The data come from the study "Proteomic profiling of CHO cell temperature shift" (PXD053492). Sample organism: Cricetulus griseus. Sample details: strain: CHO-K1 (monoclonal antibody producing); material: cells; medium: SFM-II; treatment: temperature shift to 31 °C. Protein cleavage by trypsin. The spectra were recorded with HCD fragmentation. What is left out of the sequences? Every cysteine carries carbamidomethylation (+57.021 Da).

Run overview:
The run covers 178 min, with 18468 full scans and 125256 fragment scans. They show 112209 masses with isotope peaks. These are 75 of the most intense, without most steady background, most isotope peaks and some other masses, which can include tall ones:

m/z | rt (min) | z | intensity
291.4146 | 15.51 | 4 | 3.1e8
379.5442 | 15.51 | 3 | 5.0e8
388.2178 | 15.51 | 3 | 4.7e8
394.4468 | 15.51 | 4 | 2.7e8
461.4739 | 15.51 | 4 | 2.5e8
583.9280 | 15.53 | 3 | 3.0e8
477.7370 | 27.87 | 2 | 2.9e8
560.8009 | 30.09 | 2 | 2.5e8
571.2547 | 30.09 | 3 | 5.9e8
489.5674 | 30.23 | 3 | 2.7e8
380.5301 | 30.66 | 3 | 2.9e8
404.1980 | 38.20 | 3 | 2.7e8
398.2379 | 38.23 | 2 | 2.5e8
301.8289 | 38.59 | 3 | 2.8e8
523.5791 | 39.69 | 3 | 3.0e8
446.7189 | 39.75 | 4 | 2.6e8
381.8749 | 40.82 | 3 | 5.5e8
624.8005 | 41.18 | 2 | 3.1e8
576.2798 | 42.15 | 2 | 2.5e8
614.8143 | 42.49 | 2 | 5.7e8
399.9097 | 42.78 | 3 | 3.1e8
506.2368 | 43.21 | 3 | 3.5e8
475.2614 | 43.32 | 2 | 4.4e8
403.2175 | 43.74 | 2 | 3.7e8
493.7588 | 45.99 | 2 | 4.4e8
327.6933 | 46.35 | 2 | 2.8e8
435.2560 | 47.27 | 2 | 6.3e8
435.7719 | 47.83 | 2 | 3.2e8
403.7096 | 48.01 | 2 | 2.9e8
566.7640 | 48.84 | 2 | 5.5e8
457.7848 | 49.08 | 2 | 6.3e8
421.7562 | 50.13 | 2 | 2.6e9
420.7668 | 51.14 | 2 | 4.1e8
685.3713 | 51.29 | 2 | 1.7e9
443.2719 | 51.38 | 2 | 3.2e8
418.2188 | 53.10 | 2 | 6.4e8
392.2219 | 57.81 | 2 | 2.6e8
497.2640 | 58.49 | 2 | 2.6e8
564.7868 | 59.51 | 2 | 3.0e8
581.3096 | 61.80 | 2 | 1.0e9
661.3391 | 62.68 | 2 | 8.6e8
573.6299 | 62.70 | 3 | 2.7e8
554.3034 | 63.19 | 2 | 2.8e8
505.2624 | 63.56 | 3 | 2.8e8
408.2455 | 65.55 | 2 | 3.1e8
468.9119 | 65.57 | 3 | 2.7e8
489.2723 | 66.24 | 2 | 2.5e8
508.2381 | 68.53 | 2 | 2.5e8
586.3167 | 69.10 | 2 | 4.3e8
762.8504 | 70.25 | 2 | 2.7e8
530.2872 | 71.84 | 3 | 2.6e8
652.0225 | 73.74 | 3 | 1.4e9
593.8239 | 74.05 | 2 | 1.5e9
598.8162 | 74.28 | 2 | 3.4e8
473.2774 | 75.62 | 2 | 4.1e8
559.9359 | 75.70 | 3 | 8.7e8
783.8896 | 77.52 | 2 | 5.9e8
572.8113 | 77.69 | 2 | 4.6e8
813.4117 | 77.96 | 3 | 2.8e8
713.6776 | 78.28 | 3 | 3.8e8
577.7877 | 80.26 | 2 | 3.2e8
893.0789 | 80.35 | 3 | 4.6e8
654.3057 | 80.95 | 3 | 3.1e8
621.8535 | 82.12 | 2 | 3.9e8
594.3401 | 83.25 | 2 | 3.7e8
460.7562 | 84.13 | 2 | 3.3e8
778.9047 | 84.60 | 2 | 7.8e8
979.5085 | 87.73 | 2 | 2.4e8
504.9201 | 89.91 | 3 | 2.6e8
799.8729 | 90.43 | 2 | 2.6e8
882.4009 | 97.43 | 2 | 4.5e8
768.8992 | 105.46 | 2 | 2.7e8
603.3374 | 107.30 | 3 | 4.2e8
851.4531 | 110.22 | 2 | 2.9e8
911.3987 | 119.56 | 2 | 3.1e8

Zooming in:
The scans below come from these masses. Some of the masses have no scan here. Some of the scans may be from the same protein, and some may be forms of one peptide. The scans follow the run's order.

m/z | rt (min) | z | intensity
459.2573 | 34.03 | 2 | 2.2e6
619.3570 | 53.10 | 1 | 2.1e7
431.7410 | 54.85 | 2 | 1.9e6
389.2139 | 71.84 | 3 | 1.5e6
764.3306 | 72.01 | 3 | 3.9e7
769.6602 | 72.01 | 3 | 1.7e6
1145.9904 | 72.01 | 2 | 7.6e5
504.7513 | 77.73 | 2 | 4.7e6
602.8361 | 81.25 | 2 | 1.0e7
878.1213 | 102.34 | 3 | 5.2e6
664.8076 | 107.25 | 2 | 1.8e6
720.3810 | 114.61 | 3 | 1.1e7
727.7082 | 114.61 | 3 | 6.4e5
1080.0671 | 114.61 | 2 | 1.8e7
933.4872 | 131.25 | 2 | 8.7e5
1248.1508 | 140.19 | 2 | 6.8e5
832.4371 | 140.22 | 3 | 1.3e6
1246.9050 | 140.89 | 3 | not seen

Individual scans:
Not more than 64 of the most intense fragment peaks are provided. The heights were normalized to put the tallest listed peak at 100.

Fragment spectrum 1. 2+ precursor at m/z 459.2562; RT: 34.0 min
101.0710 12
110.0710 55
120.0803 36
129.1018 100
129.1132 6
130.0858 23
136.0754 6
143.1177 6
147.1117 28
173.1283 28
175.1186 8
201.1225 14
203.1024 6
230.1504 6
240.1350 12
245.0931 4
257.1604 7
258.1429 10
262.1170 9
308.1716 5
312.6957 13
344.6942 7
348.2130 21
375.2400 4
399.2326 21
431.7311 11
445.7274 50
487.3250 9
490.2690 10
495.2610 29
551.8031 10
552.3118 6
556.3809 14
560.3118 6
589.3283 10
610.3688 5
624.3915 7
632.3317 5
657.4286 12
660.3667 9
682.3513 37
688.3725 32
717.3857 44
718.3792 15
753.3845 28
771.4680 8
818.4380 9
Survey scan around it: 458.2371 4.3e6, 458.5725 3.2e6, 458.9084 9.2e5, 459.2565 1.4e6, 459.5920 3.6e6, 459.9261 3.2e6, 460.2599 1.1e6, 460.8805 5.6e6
Peptide call: VTGAVDVTR, probability 0.99
Fragment annotation: {"175.1186": "y1 +R", "375.2400": "y3 +VT", "490.2690": "y4 +D", "589.3283": "y5 +V", "660.3667": "y6 +A", "717.3857": "y7 +G", "818.4380": "y8 +T", "201.1225": "b2 +VT", "258.1429": "b3 +G", "240.1350": "b3-H2O", "173.1283": "a2", "230.1504": "a3", "129.1132": "immonium R"}
Probably co-isolated: RIEPADAHVLQK, charge 3, m/z 459.59; its peaks: y1 147.1117, b3 399.2326, y4 487.3250, b6 682.3513, b7 753.3845

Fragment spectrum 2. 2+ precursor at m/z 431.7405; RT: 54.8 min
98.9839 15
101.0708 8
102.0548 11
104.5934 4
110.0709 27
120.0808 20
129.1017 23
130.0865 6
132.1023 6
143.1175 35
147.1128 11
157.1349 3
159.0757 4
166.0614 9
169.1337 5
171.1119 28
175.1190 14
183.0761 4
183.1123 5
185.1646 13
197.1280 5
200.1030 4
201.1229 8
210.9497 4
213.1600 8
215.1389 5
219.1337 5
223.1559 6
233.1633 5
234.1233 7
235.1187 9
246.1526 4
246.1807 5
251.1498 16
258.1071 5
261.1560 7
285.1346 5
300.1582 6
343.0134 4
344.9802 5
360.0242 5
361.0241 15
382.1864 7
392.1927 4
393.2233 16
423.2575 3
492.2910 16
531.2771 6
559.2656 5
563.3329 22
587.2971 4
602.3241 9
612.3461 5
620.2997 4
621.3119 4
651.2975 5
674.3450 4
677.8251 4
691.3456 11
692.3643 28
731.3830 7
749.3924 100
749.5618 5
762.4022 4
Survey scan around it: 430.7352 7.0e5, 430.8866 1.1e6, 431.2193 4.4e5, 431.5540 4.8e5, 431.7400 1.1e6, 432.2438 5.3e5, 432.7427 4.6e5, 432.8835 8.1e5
Peptide call: IGEAVFAR, probability 0.99
Fragment annotation: {"175.1190": "y1 +R", "246.1526": "y2 +A", "393.2233": "y3 +F", "492.2910": "y4 +V", "563.3329": "y5 +A", "692.3643": "y6 +E", "749.3924": "y7 +G", "171.1119": "b2 +IG", "300.1582": "b3 +E", "731.3830": "y7-H2O", "143.1175": "a2", "258.1071": "int GEA", "102.0548": "immonium E", "120.0808": "immonium F"}

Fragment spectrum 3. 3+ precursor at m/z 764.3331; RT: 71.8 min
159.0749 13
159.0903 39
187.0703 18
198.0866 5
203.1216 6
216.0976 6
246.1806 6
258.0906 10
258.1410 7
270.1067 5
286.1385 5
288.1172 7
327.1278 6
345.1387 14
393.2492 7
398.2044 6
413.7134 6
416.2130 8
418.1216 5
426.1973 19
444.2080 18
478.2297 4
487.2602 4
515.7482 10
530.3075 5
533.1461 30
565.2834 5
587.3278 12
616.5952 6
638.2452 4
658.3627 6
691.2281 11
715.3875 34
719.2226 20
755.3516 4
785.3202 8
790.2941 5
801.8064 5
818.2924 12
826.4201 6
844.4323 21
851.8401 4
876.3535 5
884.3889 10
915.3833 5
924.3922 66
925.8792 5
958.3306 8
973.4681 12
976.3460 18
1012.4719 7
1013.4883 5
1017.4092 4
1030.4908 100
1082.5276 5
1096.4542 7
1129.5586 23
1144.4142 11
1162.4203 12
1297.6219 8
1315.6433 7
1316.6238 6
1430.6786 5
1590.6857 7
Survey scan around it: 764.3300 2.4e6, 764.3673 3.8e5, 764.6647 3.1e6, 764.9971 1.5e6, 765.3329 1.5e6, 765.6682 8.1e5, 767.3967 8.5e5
Peptide call: VGTGEPCCDWVGEEGAGHFVK, probability 0.99
Fragment annotation: {"246.1806": "y2 +VK", "393.2492": "y3 +F", "530.3075": "y4 +H", "587.3278": "y5 +G", "658.3627": "y6 +A", "715.3875": "y7 +G", "844.4323": "y8 +E", "973.4681": "y9 +E", "1030.4908": "y10 +G", "515.7482": "y10 2+", "1129.5586": "y11 +V", "565.2834": "y11 2+", "1315.6433": "y12 +W", "1430.6786": "y13 +D", "1590.6857": "y14 +C", "924.3922": "y16 2+ +PC", "1017.4092": "y18 2+ +GE", "1096.4542": "y20 2+ +GT", "258.1410": "b3 +VGT", "444.2080": "b5 +GE", "976.3460": "b9", "1162.4203": "b10 +W", "826.4201": "y8-H2O", "413.7134": "y8-H2O 2+", "478.2297": "y9-H2O 2+", "1012.4719": "y10-H2O", "1297.6219": "y12-H2O", "915.3833": "y16-H2O 2+", "426.1973": "b5-H2O", "958.3306": "b9-H2O", "1144.4142": "b10-H2O", "416.2130": "a5", "159.0749": "int GT", "187.0703": "int GE", "198.0866": "int GTG-H2O", "216.0976": "int GTG", "258.0906": "int PC", "270.1067": "int TGE-H2O", "286.1385": "int VGE", "288.1172": "int TGE", "345.1387": "int GTGE", "418.1216": "int PCC", "533.1461": "int PCCD", "719.2226": "int PCCDW", "818.2924": "int PCCDWV", "159.0903": "immonium W"}

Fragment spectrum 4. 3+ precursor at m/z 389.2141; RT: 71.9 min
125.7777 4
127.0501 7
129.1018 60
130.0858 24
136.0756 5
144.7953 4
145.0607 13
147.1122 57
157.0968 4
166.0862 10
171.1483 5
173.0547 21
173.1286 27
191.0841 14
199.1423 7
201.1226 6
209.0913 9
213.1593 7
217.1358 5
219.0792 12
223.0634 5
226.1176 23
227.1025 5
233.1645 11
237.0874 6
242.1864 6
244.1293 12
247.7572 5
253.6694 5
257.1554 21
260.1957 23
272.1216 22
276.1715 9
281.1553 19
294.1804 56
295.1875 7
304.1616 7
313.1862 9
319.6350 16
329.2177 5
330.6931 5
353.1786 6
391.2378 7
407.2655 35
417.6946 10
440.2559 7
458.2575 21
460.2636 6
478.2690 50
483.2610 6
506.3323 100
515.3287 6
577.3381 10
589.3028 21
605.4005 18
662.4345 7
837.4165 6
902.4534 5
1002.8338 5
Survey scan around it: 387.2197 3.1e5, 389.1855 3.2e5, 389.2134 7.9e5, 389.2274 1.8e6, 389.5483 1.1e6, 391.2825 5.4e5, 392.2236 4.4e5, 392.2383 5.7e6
Peptide call: SLKEMVSMLK, probability 0.99
Fragment annotation: {"147.1122": "y1 +K", "260.1957": "y2 +L", "391.2378": "y3 +M", "478.2690": "y4 +S", "577.3381": "y5 +V", "837.4165": "y7 +EM", "483.2610": "y8 2+ +K", "201.1226": "b2 +SL", "329.2177": "b3 +K", "458.2575": "b4 +E", "589.3028": "b5 +M", "129.1018": "y1-H2O", "130.0858": "y1-NH3", "242.1864": "y2-H2O", "460.2636": "y4-H2O", "440.2559": "b4-H2O", "173.1286": "a2"}
Probably co-isolated: DGVVLFK, charge 2, m/z 389.23; its peaks: b2 173.0547, b3 272.1216, y2 294.1804, y3 407.2655, y4 506.3323, y5 605.4005

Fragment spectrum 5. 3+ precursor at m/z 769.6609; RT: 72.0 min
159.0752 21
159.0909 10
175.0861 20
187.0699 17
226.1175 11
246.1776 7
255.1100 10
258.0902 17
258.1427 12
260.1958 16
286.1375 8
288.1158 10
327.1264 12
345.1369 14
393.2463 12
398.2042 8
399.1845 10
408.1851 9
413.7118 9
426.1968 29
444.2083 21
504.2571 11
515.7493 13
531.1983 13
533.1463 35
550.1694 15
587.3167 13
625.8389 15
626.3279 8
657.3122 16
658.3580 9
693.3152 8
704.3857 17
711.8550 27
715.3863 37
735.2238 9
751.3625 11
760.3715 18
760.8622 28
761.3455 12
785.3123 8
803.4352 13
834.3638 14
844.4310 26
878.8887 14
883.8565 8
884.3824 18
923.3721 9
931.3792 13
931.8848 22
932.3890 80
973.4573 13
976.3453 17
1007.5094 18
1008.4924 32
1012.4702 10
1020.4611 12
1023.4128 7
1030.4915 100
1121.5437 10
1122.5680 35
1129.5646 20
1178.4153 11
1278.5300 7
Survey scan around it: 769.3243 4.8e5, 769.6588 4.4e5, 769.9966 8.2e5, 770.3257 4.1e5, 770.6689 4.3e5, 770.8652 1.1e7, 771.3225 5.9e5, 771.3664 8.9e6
Against scan 3, the neutral mass is about 15.98 Da heavier. Recurring here: that scan's y3, y6, y7, y8, y9, y10, y10 2+ and y11. Shifted by that mass, divided by the ion's charge: scan 3's b10 to 1178.4153, y16 2+ to 932.3890.
Peptide call: VGTGEPCCDW[Oxidation]VGEEGAGHFVK, probability 0.85
Fragment annotation: {"246.1776": "y2 +VK", "393.2463": "y3 +F", "658.3580": "y6 +AGH", "715.3863": "y7 +G", "844.4310": "y8 +E", "973.4573": "y9 +E", "1030.4915": "y10 +G", "515.7493": "y10 2+", "1129.5646": "y11 +V", "883.8565": "y15 2+", "932.3890": "y16 2+ +P", "258.1427": "b3 +VGT", "444.2083": "b5 +GE", "976.3453": "b9", "1178.4153": "b10 +W[Oxidation]", "413.7118": "y8-H2O 2+", "1012.4702": "y10-H2O", "657.3122": "y12-H2O 2+", "923.3721": "y16-H2O 2+", "426.1968": "b5-H2O", "159.0752": "int GT", "187.0699": "int GE", "258.0902": "int PC", "286.1375": "int VGE", "288.1158": "int TGE", "345.1369": "int GTGE", "533.1463": "int PCCD", "735.2238": "int PCCDW[Oxidation]", "159.0909": "immonium W"}

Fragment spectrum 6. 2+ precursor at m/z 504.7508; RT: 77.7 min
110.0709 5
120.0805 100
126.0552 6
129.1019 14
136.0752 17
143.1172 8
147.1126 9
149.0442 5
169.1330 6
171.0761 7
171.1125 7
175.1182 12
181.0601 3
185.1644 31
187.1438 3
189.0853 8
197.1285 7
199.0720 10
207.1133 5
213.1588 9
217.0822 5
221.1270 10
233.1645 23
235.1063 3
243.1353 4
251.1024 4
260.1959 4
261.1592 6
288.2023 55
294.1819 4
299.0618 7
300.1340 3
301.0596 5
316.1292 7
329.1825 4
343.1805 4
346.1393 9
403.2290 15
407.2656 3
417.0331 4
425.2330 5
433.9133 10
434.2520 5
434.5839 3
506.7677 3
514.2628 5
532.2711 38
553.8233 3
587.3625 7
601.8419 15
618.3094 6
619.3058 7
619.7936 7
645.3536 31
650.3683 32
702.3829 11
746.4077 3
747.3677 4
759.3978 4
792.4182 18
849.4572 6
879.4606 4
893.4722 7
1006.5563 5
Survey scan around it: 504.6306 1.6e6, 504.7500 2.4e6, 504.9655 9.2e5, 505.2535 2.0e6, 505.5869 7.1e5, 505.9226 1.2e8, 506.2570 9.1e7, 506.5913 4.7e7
Peptide call: ESFLEDIR, probability 0.99
Fragment annotation: {"175.1182": "y1 +R", "288.2023": "y2 +I", "403.2290": "y3 +D", "532.2711": "y4 +E", "645.3536": "y5 +L", "792.4182": "y6 +F", "879.4606": "y7 +S", "217.0822": "b2 +ES", "514.2628": "y4-H2O", "199.0720": "b2-H2O", "346.1393": "b3-H2O", "189.0853": "a2", "207.1133": "int SF-CO", "233.1645": "int FL-CO", "235.1063": "int SF", "243.1353": "int LE", "261.1592": "int FL", "120.0805": "immonium F"}
Probably co-isolated: VLPPVIFKDENLK, charge 3, m/z 504.63; its peaks: y1 147.1126, b2 213.1588, y2 260.1959, b4 407.2656, y5 618.3094, y6 746.4077, y7 893.4722, y8 1006.5563

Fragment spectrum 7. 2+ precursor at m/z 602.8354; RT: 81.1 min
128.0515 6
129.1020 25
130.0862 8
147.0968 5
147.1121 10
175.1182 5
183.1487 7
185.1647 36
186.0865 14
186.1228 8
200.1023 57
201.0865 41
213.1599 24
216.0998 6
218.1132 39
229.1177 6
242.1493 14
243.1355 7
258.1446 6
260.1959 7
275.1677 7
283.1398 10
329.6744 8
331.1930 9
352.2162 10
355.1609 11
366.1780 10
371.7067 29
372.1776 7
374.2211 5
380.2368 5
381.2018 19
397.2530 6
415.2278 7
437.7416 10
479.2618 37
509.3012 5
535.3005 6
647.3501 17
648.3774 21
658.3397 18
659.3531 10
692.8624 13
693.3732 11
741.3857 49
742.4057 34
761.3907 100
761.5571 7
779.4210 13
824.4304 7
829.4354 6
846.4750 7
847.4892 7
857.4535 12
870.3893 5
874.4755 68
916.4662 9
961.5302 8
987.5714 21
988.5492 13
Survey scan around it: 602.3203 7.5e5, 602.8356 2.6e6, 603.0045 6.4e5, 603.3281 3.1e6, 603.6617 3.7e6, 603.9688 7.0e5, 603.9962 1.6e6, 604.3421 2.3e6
Peptide call: HEVLPANLIQA, probability 0.99
Fragment annotation: {"218.1132": "y2 +QA", "331.1930": "y3 +I", "366.1780": "b3 +HEV", "479.2618": "b4 +L", "647.3501": "b6 +PA", "761.3907": "b7 +N", "381.2018": "b7 2+", "874.4755": "b8 +L", "437.7416": "b8 2+", "987.5714": "b9 +I", "200.1023": "y2-H2O", "201.0865": "y2-NH3", "857.4535": "b8-NH3", "283.1398": "int PAN"}

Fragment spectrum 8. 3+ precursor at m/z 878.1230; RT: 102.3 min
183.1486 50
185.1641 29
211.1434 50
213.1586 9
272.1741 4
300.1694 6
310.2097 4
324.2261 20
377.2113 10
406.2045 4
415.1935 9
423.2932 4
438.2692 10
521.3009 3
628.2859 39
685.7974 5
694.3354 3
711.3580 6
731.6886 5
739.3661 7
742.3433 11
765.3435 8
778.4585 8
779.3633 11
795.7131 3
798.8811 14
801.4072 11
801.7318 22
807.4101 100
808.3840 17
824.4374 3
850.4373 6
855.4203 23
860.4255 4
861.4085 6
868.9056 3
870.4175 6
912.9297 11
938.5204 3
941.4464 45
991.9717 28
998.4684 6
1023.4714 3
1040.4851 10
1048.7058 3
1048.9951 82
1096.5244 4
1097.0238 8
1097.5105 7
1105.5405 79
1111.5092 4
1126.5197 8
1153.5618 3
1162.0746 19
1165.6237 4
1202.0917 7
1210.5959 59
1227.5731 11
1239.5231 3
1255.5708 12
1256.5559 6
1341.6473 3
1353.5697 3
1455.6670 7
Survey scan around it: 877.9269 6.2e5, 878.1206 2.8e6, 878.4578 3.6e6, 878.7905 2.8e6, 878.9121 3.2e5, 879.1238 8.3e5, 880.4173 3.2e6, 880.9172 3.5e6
Peptide call: LVPLLNTGDIIIDGGNSEYRDTTR, probability 0.99
Fragment annotation: {"377.2113": "y3 +TTR", "406.2045": "y6 2+ +YRD", "1255.5708": "y11", "628.2859": "y11 2+", "685.7974": "y12 2+ +D", "742.3433": "y13 2+ +I", "798.8811": "y14 2+ +I", "855.4203": "y15 2+ +I", "912.9297": "y16 2+ +D", "941.4464": "y17 2+ +G", "991.9717": "y18 2+ +T", "1048.9951": "y19 2+ +N", "1105.5405": "y20 2+ +L", "1162.0746": "y21 2+ +L", "1210.5959": "y22 2+ +P", "213.1586": "b2 +LV", "310.2097": "b3 +P", "423.2932": "b4 +L", "1353.5697": "y12-NH3", "1040.4851": "y19-NH3 2+", "1096.5244": "y20-H2O 2+", "1097.0238": "y20-NH3 2+", "1153.5618": "y21-NH3 2+", "1202.0917": "y22-NH3 2+", "185.1641": "a2", "183.1486": "int PL-CO", "211.1434": "int PL", "324.2261": "int PLL", "438.2692": "int PLLN"}

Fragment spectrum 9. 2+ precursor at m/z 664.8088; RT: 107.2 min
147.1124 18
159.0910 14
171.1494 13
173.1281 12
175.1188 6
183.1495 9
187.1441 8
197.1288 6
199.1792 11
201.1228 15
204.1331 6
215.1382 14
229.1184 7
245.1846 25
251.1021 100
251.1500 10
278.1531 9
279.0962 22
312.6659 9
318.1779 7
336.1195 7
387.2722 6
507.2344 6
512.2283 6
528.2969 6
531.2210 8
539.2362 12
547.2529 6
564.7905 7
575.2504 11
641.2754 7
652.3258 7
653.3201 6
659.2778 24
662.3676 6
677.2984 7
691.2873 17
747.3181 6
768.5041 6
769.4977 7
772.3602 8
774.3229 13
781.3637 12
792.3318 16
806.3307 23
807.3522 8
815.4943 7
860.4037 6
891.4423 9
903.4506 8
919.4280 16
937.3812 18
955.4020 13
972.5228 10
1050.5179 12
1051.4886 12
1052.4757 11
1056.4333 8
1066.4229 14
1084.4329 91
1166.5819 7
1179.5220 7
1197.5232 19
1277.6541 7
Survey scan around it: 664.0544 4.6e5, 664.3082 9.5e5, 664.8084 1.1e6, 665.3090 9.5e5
Peptide call: DYFGAHTYELL, probability 0.99
Fragment annotation: {"245.1846": "y2 +LL", "903.4506": "y8", "1050.5179": "y9 +F", "279.0962": "b2 +DY", "691.2873": "b6", "792.3318": "b7 +T", "955.4020": "b8 +Y", "1084.4329": "b9 +E", "1197.5232": "b10 +L", "774.3229": "b7-H2O", "937.3812": "b8-H2O", "1066.4229": "b9-H2O", "1179.5220": "b10-H2O", "251.1021": "a2", "1056.4333": "a9", "531.2210": "int HTYE"}

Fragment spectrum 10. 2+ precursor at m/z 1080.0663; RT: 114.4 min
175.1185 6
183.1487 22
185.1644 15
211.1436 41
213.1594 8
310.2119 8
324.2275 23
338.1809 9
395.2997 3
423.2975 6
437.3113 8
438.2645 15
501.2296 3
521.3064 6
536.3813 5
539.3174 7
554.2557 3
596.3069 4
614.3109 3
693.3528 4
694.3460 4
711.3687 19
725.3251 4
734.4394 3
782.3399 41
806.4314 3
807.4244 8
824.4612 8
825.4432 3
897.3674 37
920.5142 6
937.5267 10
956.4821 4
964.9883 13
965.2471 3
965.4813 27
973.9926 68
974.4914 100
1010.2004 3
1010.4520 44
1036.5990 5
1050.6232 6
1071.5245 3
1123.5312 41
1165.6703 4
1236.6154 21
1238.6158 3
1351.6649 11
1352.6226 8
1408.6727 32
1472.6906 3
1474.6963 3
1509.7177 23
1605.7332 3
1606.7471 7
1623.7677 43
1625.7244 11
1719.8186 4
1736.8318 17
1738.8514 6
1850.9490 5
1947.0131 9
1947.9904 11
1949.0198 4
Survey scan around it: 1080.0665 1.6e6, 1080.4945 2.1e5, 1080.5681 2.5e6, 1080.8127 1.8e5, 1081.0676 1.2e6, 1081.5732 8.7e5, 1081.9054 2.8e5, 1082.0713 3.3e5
Relative to scan 8, this peptide measures about 473.23 Da lighter. The peaks in common include scan 8's b2, b3 and b4. Moved by the same mass, divided by the ion's charge: that scan's y11 to 782.3399 (y7 here), y22 2+ to 973.9926 (y18 2+ here).
Peptide call: LVPLLNTGDIIIDGGNSEYR, probability 0.99
Fragment annotation: {"175.1185": "y1 +R", "338.1809": "y2 +Y", "554.2557": "y4 +SE", "725.3251": "y6 +GN", "782.3399": "y7 +G", "897.3674": "y8 +D", "1010.4520": "y9 +I", "1123.5312": "y10 +I", "1236.6154": "y11 +I", "1351.6649": "y12 +D", "1408.6727": "y13 +G", "1509.7177": "y14 +T", "1623.7677": "y15 +N", "1736.8318": "y16 +L", "973.9926": "y18 2+ +PL", "213.1594": "b2 +LV", "310.2119": "b3 +P", "423.2975": "b4 +L", "536.3813": "b5 +L", "1036.5990": "b10", "1605.7332": "y15-H2O", "1606.7471": "y15-NH3", "1719.8186": "y16-NH3", "964.9883": "y18-H2O 2+", "965.4813": "y18-NH3 2+", "734.4394": "b7-NH3", "185.1644": "a2", "395.2997": "a4", "183.1487": "int PL-CO", "211.1436": "int PL", "324.2275": "int PLL", "539.3174": "int PLLNT", "974.4914": "y18 2+ 13C"}

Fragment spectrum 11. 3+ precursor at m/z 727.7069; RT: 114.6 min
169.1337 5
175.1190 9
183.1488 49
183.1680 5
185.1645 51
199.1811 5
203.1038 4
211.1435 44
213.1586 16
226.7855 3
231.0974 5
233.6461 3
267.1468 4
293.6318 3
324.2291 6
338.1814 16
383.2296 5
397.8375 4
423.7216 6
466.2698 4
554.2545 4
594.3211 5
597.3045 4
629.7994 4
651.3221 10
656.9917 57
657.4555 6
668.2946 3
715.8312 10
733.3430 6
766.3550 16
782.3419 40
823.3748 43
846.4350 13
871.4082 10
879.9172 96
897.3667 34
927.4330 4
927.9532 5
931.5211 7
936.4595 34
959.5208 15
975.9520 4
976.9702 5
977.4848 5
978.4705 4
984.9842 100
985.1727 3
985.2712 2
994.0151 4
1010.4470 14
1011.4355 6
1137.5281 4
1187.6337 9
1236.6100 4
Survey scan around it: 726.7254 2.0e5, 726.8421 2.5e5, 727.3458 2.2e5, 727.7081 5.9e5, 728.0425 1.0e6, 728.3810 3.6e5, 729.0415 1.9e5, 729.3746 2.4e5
Relative to scan 10, this peptide measures about 21.98 Da heavier. Shared peaks include scan 10's b2, y1, y2, y4, y7, y8, y9 and y11. Moved by the same mass, divided by the ion's charge: scan 10's y18 2+ to 984.9842.
Peptide call: LVPLLNTGDIIIDGGNSEYR plus a sodium ion in place of a proton (+21.982 Da), site not determined, probability 0.90
Fragment annotation: {"175.1190": "y1 +R", "338.1814": "y2 +Y", "554.2545": "y4 +SE", "668.2946": "y5 +N", "782.3419": "y7 +GG", "897.3667": "y8 +D", "1010.4470": "y9 +I", "1236.6100": "y11 +II", "715.8312": "y13 2+ +GD[Cation:Na]", "766.3550": "y14 2+ +T", "823.3748": "y15 2+ +N", "879.9172": "y16 2+ +L", "936.4595": "y17 2+ +L", "984.9842": "y18 2+ +P", "656.9917": "y18 3+", "213.1586": "b2 +LV", "871.4082": "y16-NH3 2+", "927.9532": "y17-NH3 2+", "185.1645": "a2", "183.1488": "int PL-CO", "211.1435": "int PL", "324.2291": "int PLL"}

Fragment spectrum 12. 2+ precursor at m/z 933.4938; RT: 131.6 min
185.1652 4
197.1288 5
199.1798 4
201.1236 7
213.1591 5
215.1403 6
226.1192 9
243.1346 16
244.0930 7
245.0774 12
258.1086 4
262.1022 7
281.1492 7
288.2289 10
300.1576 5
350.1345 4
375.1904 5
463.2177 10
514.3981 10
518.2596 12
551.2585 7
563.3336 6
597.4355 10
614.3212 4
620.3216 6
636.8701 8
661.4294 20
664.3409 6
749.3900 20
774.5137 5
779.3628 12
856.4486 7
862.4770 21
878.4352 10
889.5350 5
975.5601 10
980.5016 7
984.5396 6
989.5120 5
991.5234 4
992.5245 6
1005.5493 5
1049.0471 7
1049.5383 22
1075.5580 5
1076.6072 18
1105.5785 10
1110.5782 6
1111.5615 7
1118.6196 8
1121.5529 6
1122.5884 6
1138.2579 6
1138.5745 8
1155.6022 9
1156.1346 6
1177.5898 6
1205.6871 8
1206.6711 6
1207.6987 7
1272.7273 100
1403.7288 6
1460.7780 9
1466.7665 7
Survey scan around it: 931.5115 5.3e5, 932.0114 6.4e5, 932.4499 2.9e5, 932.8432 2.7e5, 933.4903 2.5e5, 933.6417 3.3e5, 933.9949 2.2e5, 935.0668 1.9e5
Peptide call: LEYGMPVTLIGEAVFAR, probability 0.99
Fragment annotation: {"563.3336": "y5", "749.3900": "y7 +GE", "862.4770": "y8 +I", "975.5601": "y9 +L", "1076.6072": "y10 +T", "1272.7273": "y12 +PV", "636.8701": "y12 2+", "1460.7780": "y14 +GM", "243.1346": "b2 +LE", "463.2177": "b4 +YG", "215.1403": "a2", "258.1086": "int GEA", "350.1345": "int EYG"}

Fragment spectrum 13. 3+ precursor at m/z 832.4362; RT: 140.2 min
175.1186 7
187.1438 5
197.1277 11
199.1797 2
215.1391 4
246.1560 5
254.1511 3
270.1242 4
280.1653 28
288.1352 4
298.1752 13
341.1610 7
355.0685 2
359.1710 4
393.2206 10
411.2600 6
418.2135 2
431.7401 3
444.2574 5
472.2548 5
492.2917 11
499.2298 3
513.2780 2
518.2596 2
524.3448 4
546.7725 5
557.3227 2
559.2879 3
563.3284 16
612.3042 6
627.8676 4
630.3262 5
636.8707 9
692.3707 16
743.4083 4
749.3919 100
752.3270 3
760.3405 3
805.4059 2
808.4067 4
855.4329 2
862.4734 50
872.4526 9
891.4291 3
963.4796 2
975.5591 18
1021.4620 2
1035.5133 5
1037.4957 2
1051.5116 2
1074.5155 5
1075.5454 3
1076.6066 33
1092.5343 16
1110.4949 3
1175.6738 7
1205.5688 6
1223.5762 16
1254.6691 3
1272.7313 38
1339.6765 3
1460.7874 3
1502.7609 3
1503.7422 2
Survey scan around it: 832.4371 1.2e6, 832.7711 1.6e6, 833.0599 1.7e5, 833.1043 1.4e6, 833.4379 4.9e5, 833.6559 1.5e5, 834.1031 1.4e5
Against scan 12, the neutral mass is about 629.31 Da heavier. The peaks in common include scan 12's y5, y7, y8, y9, y10, y12, y12 2+ and y14. Shifted by that mass: that scan's b2 to 872.4526 (b8 here), b4 to 1092.5343 (b10 here).
Peptide call: WTAISALEYGMPVTLIGEAVFAR, probability 0.99
Fragment annotation: {"175.1186": "y1 +R", "246.1560": "y2 +A", "393.2206": "y3 +F", "492.2917": "y4 +V", "563.3284": "y5 +A", "692.3707": "y6 +E", "749.3919": "y7 +G", "862.4734": "y8 +I", "431.7401": "y8 2+", "975.5591": "y9 +L", "1076.6066": "y10 +T", "1175.6738": "y11 +V", "1272.7313": "y12 +P", "636.8707": "y12 2+", "1460.7874": "y14 +GM", "288.1352": "b2 +WT", "359.1710": "b3 +A", "472.2548": "b4 +I", "559.2879": "b5 +S", "630.3262": "b6 +A", "743.4083": "b7 +L", "872.4526": "b8 +E", "1035.5133": "b9 +Y", "1092.5343": "b10 +G", "1223.5762": "b11 +M", "627.8676": "y12-H2O 2+", "270.1242": "b2-H2O", "341.1610": "b3-H2O", "1074.5155": "b10-H2O", "1205.5688": "b11-H2O", "444.2574": "a4", "187.1438": "int TL-CO", "197.1277": "int PV", "215.1391": "int TL", "280.1653": "int PVT-H2O", "298.1752": "int PVT", "411.2600": "int PVTL", "524.3448": "int PVTLI"}

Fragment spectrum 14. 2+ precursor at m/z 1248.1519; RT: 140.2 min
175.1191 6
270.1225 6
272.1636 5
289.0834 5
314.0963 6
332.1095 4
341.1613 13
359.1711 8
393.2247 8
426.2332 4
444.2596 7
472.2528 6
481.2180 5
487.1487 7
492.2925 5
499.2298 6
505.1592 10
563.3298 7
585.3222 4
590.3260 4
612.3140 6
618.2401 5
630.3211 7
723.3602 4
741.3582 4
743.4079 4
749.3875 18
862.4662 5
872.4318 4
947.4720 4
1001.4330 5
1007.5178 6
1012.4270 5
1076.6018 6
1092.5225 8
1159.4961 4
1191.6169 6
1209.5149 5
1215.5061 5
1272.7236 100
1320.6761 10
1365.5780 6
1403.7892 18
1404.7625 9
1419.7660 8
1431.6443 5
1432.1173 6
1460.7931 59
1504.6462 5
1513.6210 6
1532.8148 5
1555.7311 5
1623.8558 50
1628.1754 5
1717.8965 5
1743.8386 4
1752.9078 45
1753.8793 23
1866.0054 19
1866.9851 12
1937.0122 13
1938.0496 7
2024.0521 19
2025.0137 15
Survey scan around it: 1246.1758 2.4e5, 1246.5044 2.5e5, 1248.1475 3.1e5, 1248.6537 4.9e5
Same neutral mass as scan 13, at another charge and at about the same time. The peaks in common include scan 13's y3, y4, y5, y7, y8, y10, y12 and y14.
Peptide call: WTAISALEYGMPVTLIGEAVFAR, probability 0.99
Fragment annotation: {"175.1191": "y1 +R", "393.2247": "y3 +FA", "492.2925": "y4 +V", "563.3298": "y5 +A", "749.3875": "y7 +GE", "862.4662": "y8 +I", "1076.6018": "y10 +TL", "1272.7236": "y12 +PV", "1403.7892": "y13 +M", "1460.7931": "y14 +G", "1623.8558": "y15 +Y", "1752.9078": "y16 +E", "1866.0054": "y17 +L", "1937.0122": "y18 +A", "2024.0521": "y19 +S", "359.1711": "b3 +WTA", "472.2528": "b4 +I", "630.3211": "b6 +SA", "743.4079": "b7 +L", "1092.5225": "b10 +EYG", "270.1225": "b2-H2O", "341.1613": "b3-H2O", "612.3140": "b6-H2O", "444.2596": "a4"}

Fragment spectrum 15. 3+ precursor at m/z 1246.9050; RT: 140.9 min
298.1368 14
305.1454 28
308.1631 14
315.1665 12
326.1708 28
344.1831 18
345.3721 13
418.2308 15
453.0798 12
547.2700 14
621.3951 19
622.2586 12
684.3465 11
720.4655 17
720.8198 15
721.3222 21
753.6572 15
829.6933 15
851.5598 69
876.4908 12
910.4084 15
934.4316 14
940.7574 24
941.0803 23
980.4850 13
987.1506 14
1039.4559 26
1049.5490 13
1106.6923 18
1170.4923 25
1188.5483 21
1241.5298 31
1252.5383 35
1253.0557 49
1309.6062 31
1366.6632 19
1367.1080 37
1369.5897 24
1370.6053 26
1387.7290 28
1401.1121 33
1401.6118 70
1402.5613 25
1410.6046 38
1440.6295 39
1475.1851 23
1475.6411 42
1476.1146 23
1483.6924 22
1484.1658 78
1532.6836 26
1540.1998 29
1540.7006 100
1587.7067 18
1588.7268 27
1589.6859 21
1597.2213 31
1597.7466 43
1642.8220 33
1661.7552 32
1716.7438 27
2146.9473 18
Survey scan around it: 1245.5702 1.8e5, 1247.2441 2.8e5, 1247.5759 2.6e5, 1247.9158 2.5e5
Peptide call: DVLGMQHEEMAQAFEEWNKTELDSFLIEITAN, probability 0.90
Fragment annotation: {"305.1454": "y3 +TAN", "418.2308": "y4 +I", "547.2700": "y5 +E", "910.4084": "b8", "1039.4559": "b9 +E", "1170.4923": "b10 +M", "1241.5298": "b11 +A", "1369.5897": "b12 +Q", "1440.6295": "b13 +A", "720.8198": "b13 2+", "1587.7067": "b14 +F", "1716.7438": "b15 +E", "1252.5383": "b21 2+", "1540.1998": "b26 2+", "1401.1121": "b24-H2O 2+", "1401.6118": "b24-NH3 2+", "326.1708": "int TEL-H2O", "344.1831": "int TEL", "721.3222": "b13 2+ 13C", "1540.7006": "b26 2+ 13C"}

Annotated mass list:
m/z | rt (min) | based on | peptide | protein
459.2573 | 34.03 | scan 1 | VTGAVDVTR | Perilipin (A0A061I1Y6)
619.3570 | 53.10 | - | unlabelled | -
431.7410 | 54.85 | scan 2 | IGEAVFAR | Pgd
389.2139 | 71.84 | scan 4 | SLKEMVSMLK | Pgd
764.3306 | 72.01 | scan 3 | VGTGEPCCDWVGEEGAGHFVK | Pgd
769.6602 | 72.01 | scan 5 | VGTGEPCCDW[Oxidation]VGEEGAGHFVK | Pgd
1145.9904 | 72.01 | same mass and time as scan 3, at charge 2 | VGTGEPCCDWVGEEGAGHFVK | Pgd
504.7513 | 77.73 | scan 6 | ESFLEDIR | Pgd
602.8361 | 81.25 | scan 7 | HEVLPANLIQA | Pgd
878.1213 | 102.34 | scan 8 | LVPLLNTGDIIIDGGNSEYRDTTR | Pgd
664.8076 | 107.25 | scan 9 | DYFGAHTYELL | Pgd
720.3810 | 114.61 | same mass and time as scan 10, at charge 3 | LVPLLNTGDIIIDGGNSEYR | Pgd
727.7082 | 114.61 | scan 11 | LVPLLNTGDIIIDGGNSEYR + a sodium ion in place of a proton (+21.982 Da) (site open) | Pgd
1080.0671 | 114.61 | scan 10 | LVPLLNTGDIIIDGGNSEYR | Pgd
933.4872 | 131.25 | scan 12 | LEYGMPVTLIGEAVFAR | Pgd
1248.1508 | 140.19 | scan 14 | WTAISALEYGMPVTLIGEAVFAR | Pgd
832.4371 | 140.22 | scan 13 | WTAISALEYGMPVTLIGEAVFAR | Pgd
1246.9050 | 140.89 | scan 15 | DVLGMQHEEMAQAFEEWNKTELDSFLIEITAN | Pgd

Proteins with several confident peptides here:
- Scans 2, 3, 4, 5, 6, 7, 8, 9, 10, 11, 12, 13, 14 and 15: 11 peptides of 6-phosphogluconate dehydrogenase, decarboxylating (Pgd, A0A8C2LHM0). These scans cover residues 57-66, 88-111, 164-184, 207-238, 266-288, 317-324, 435-445 and 448-458 of its 483 residues.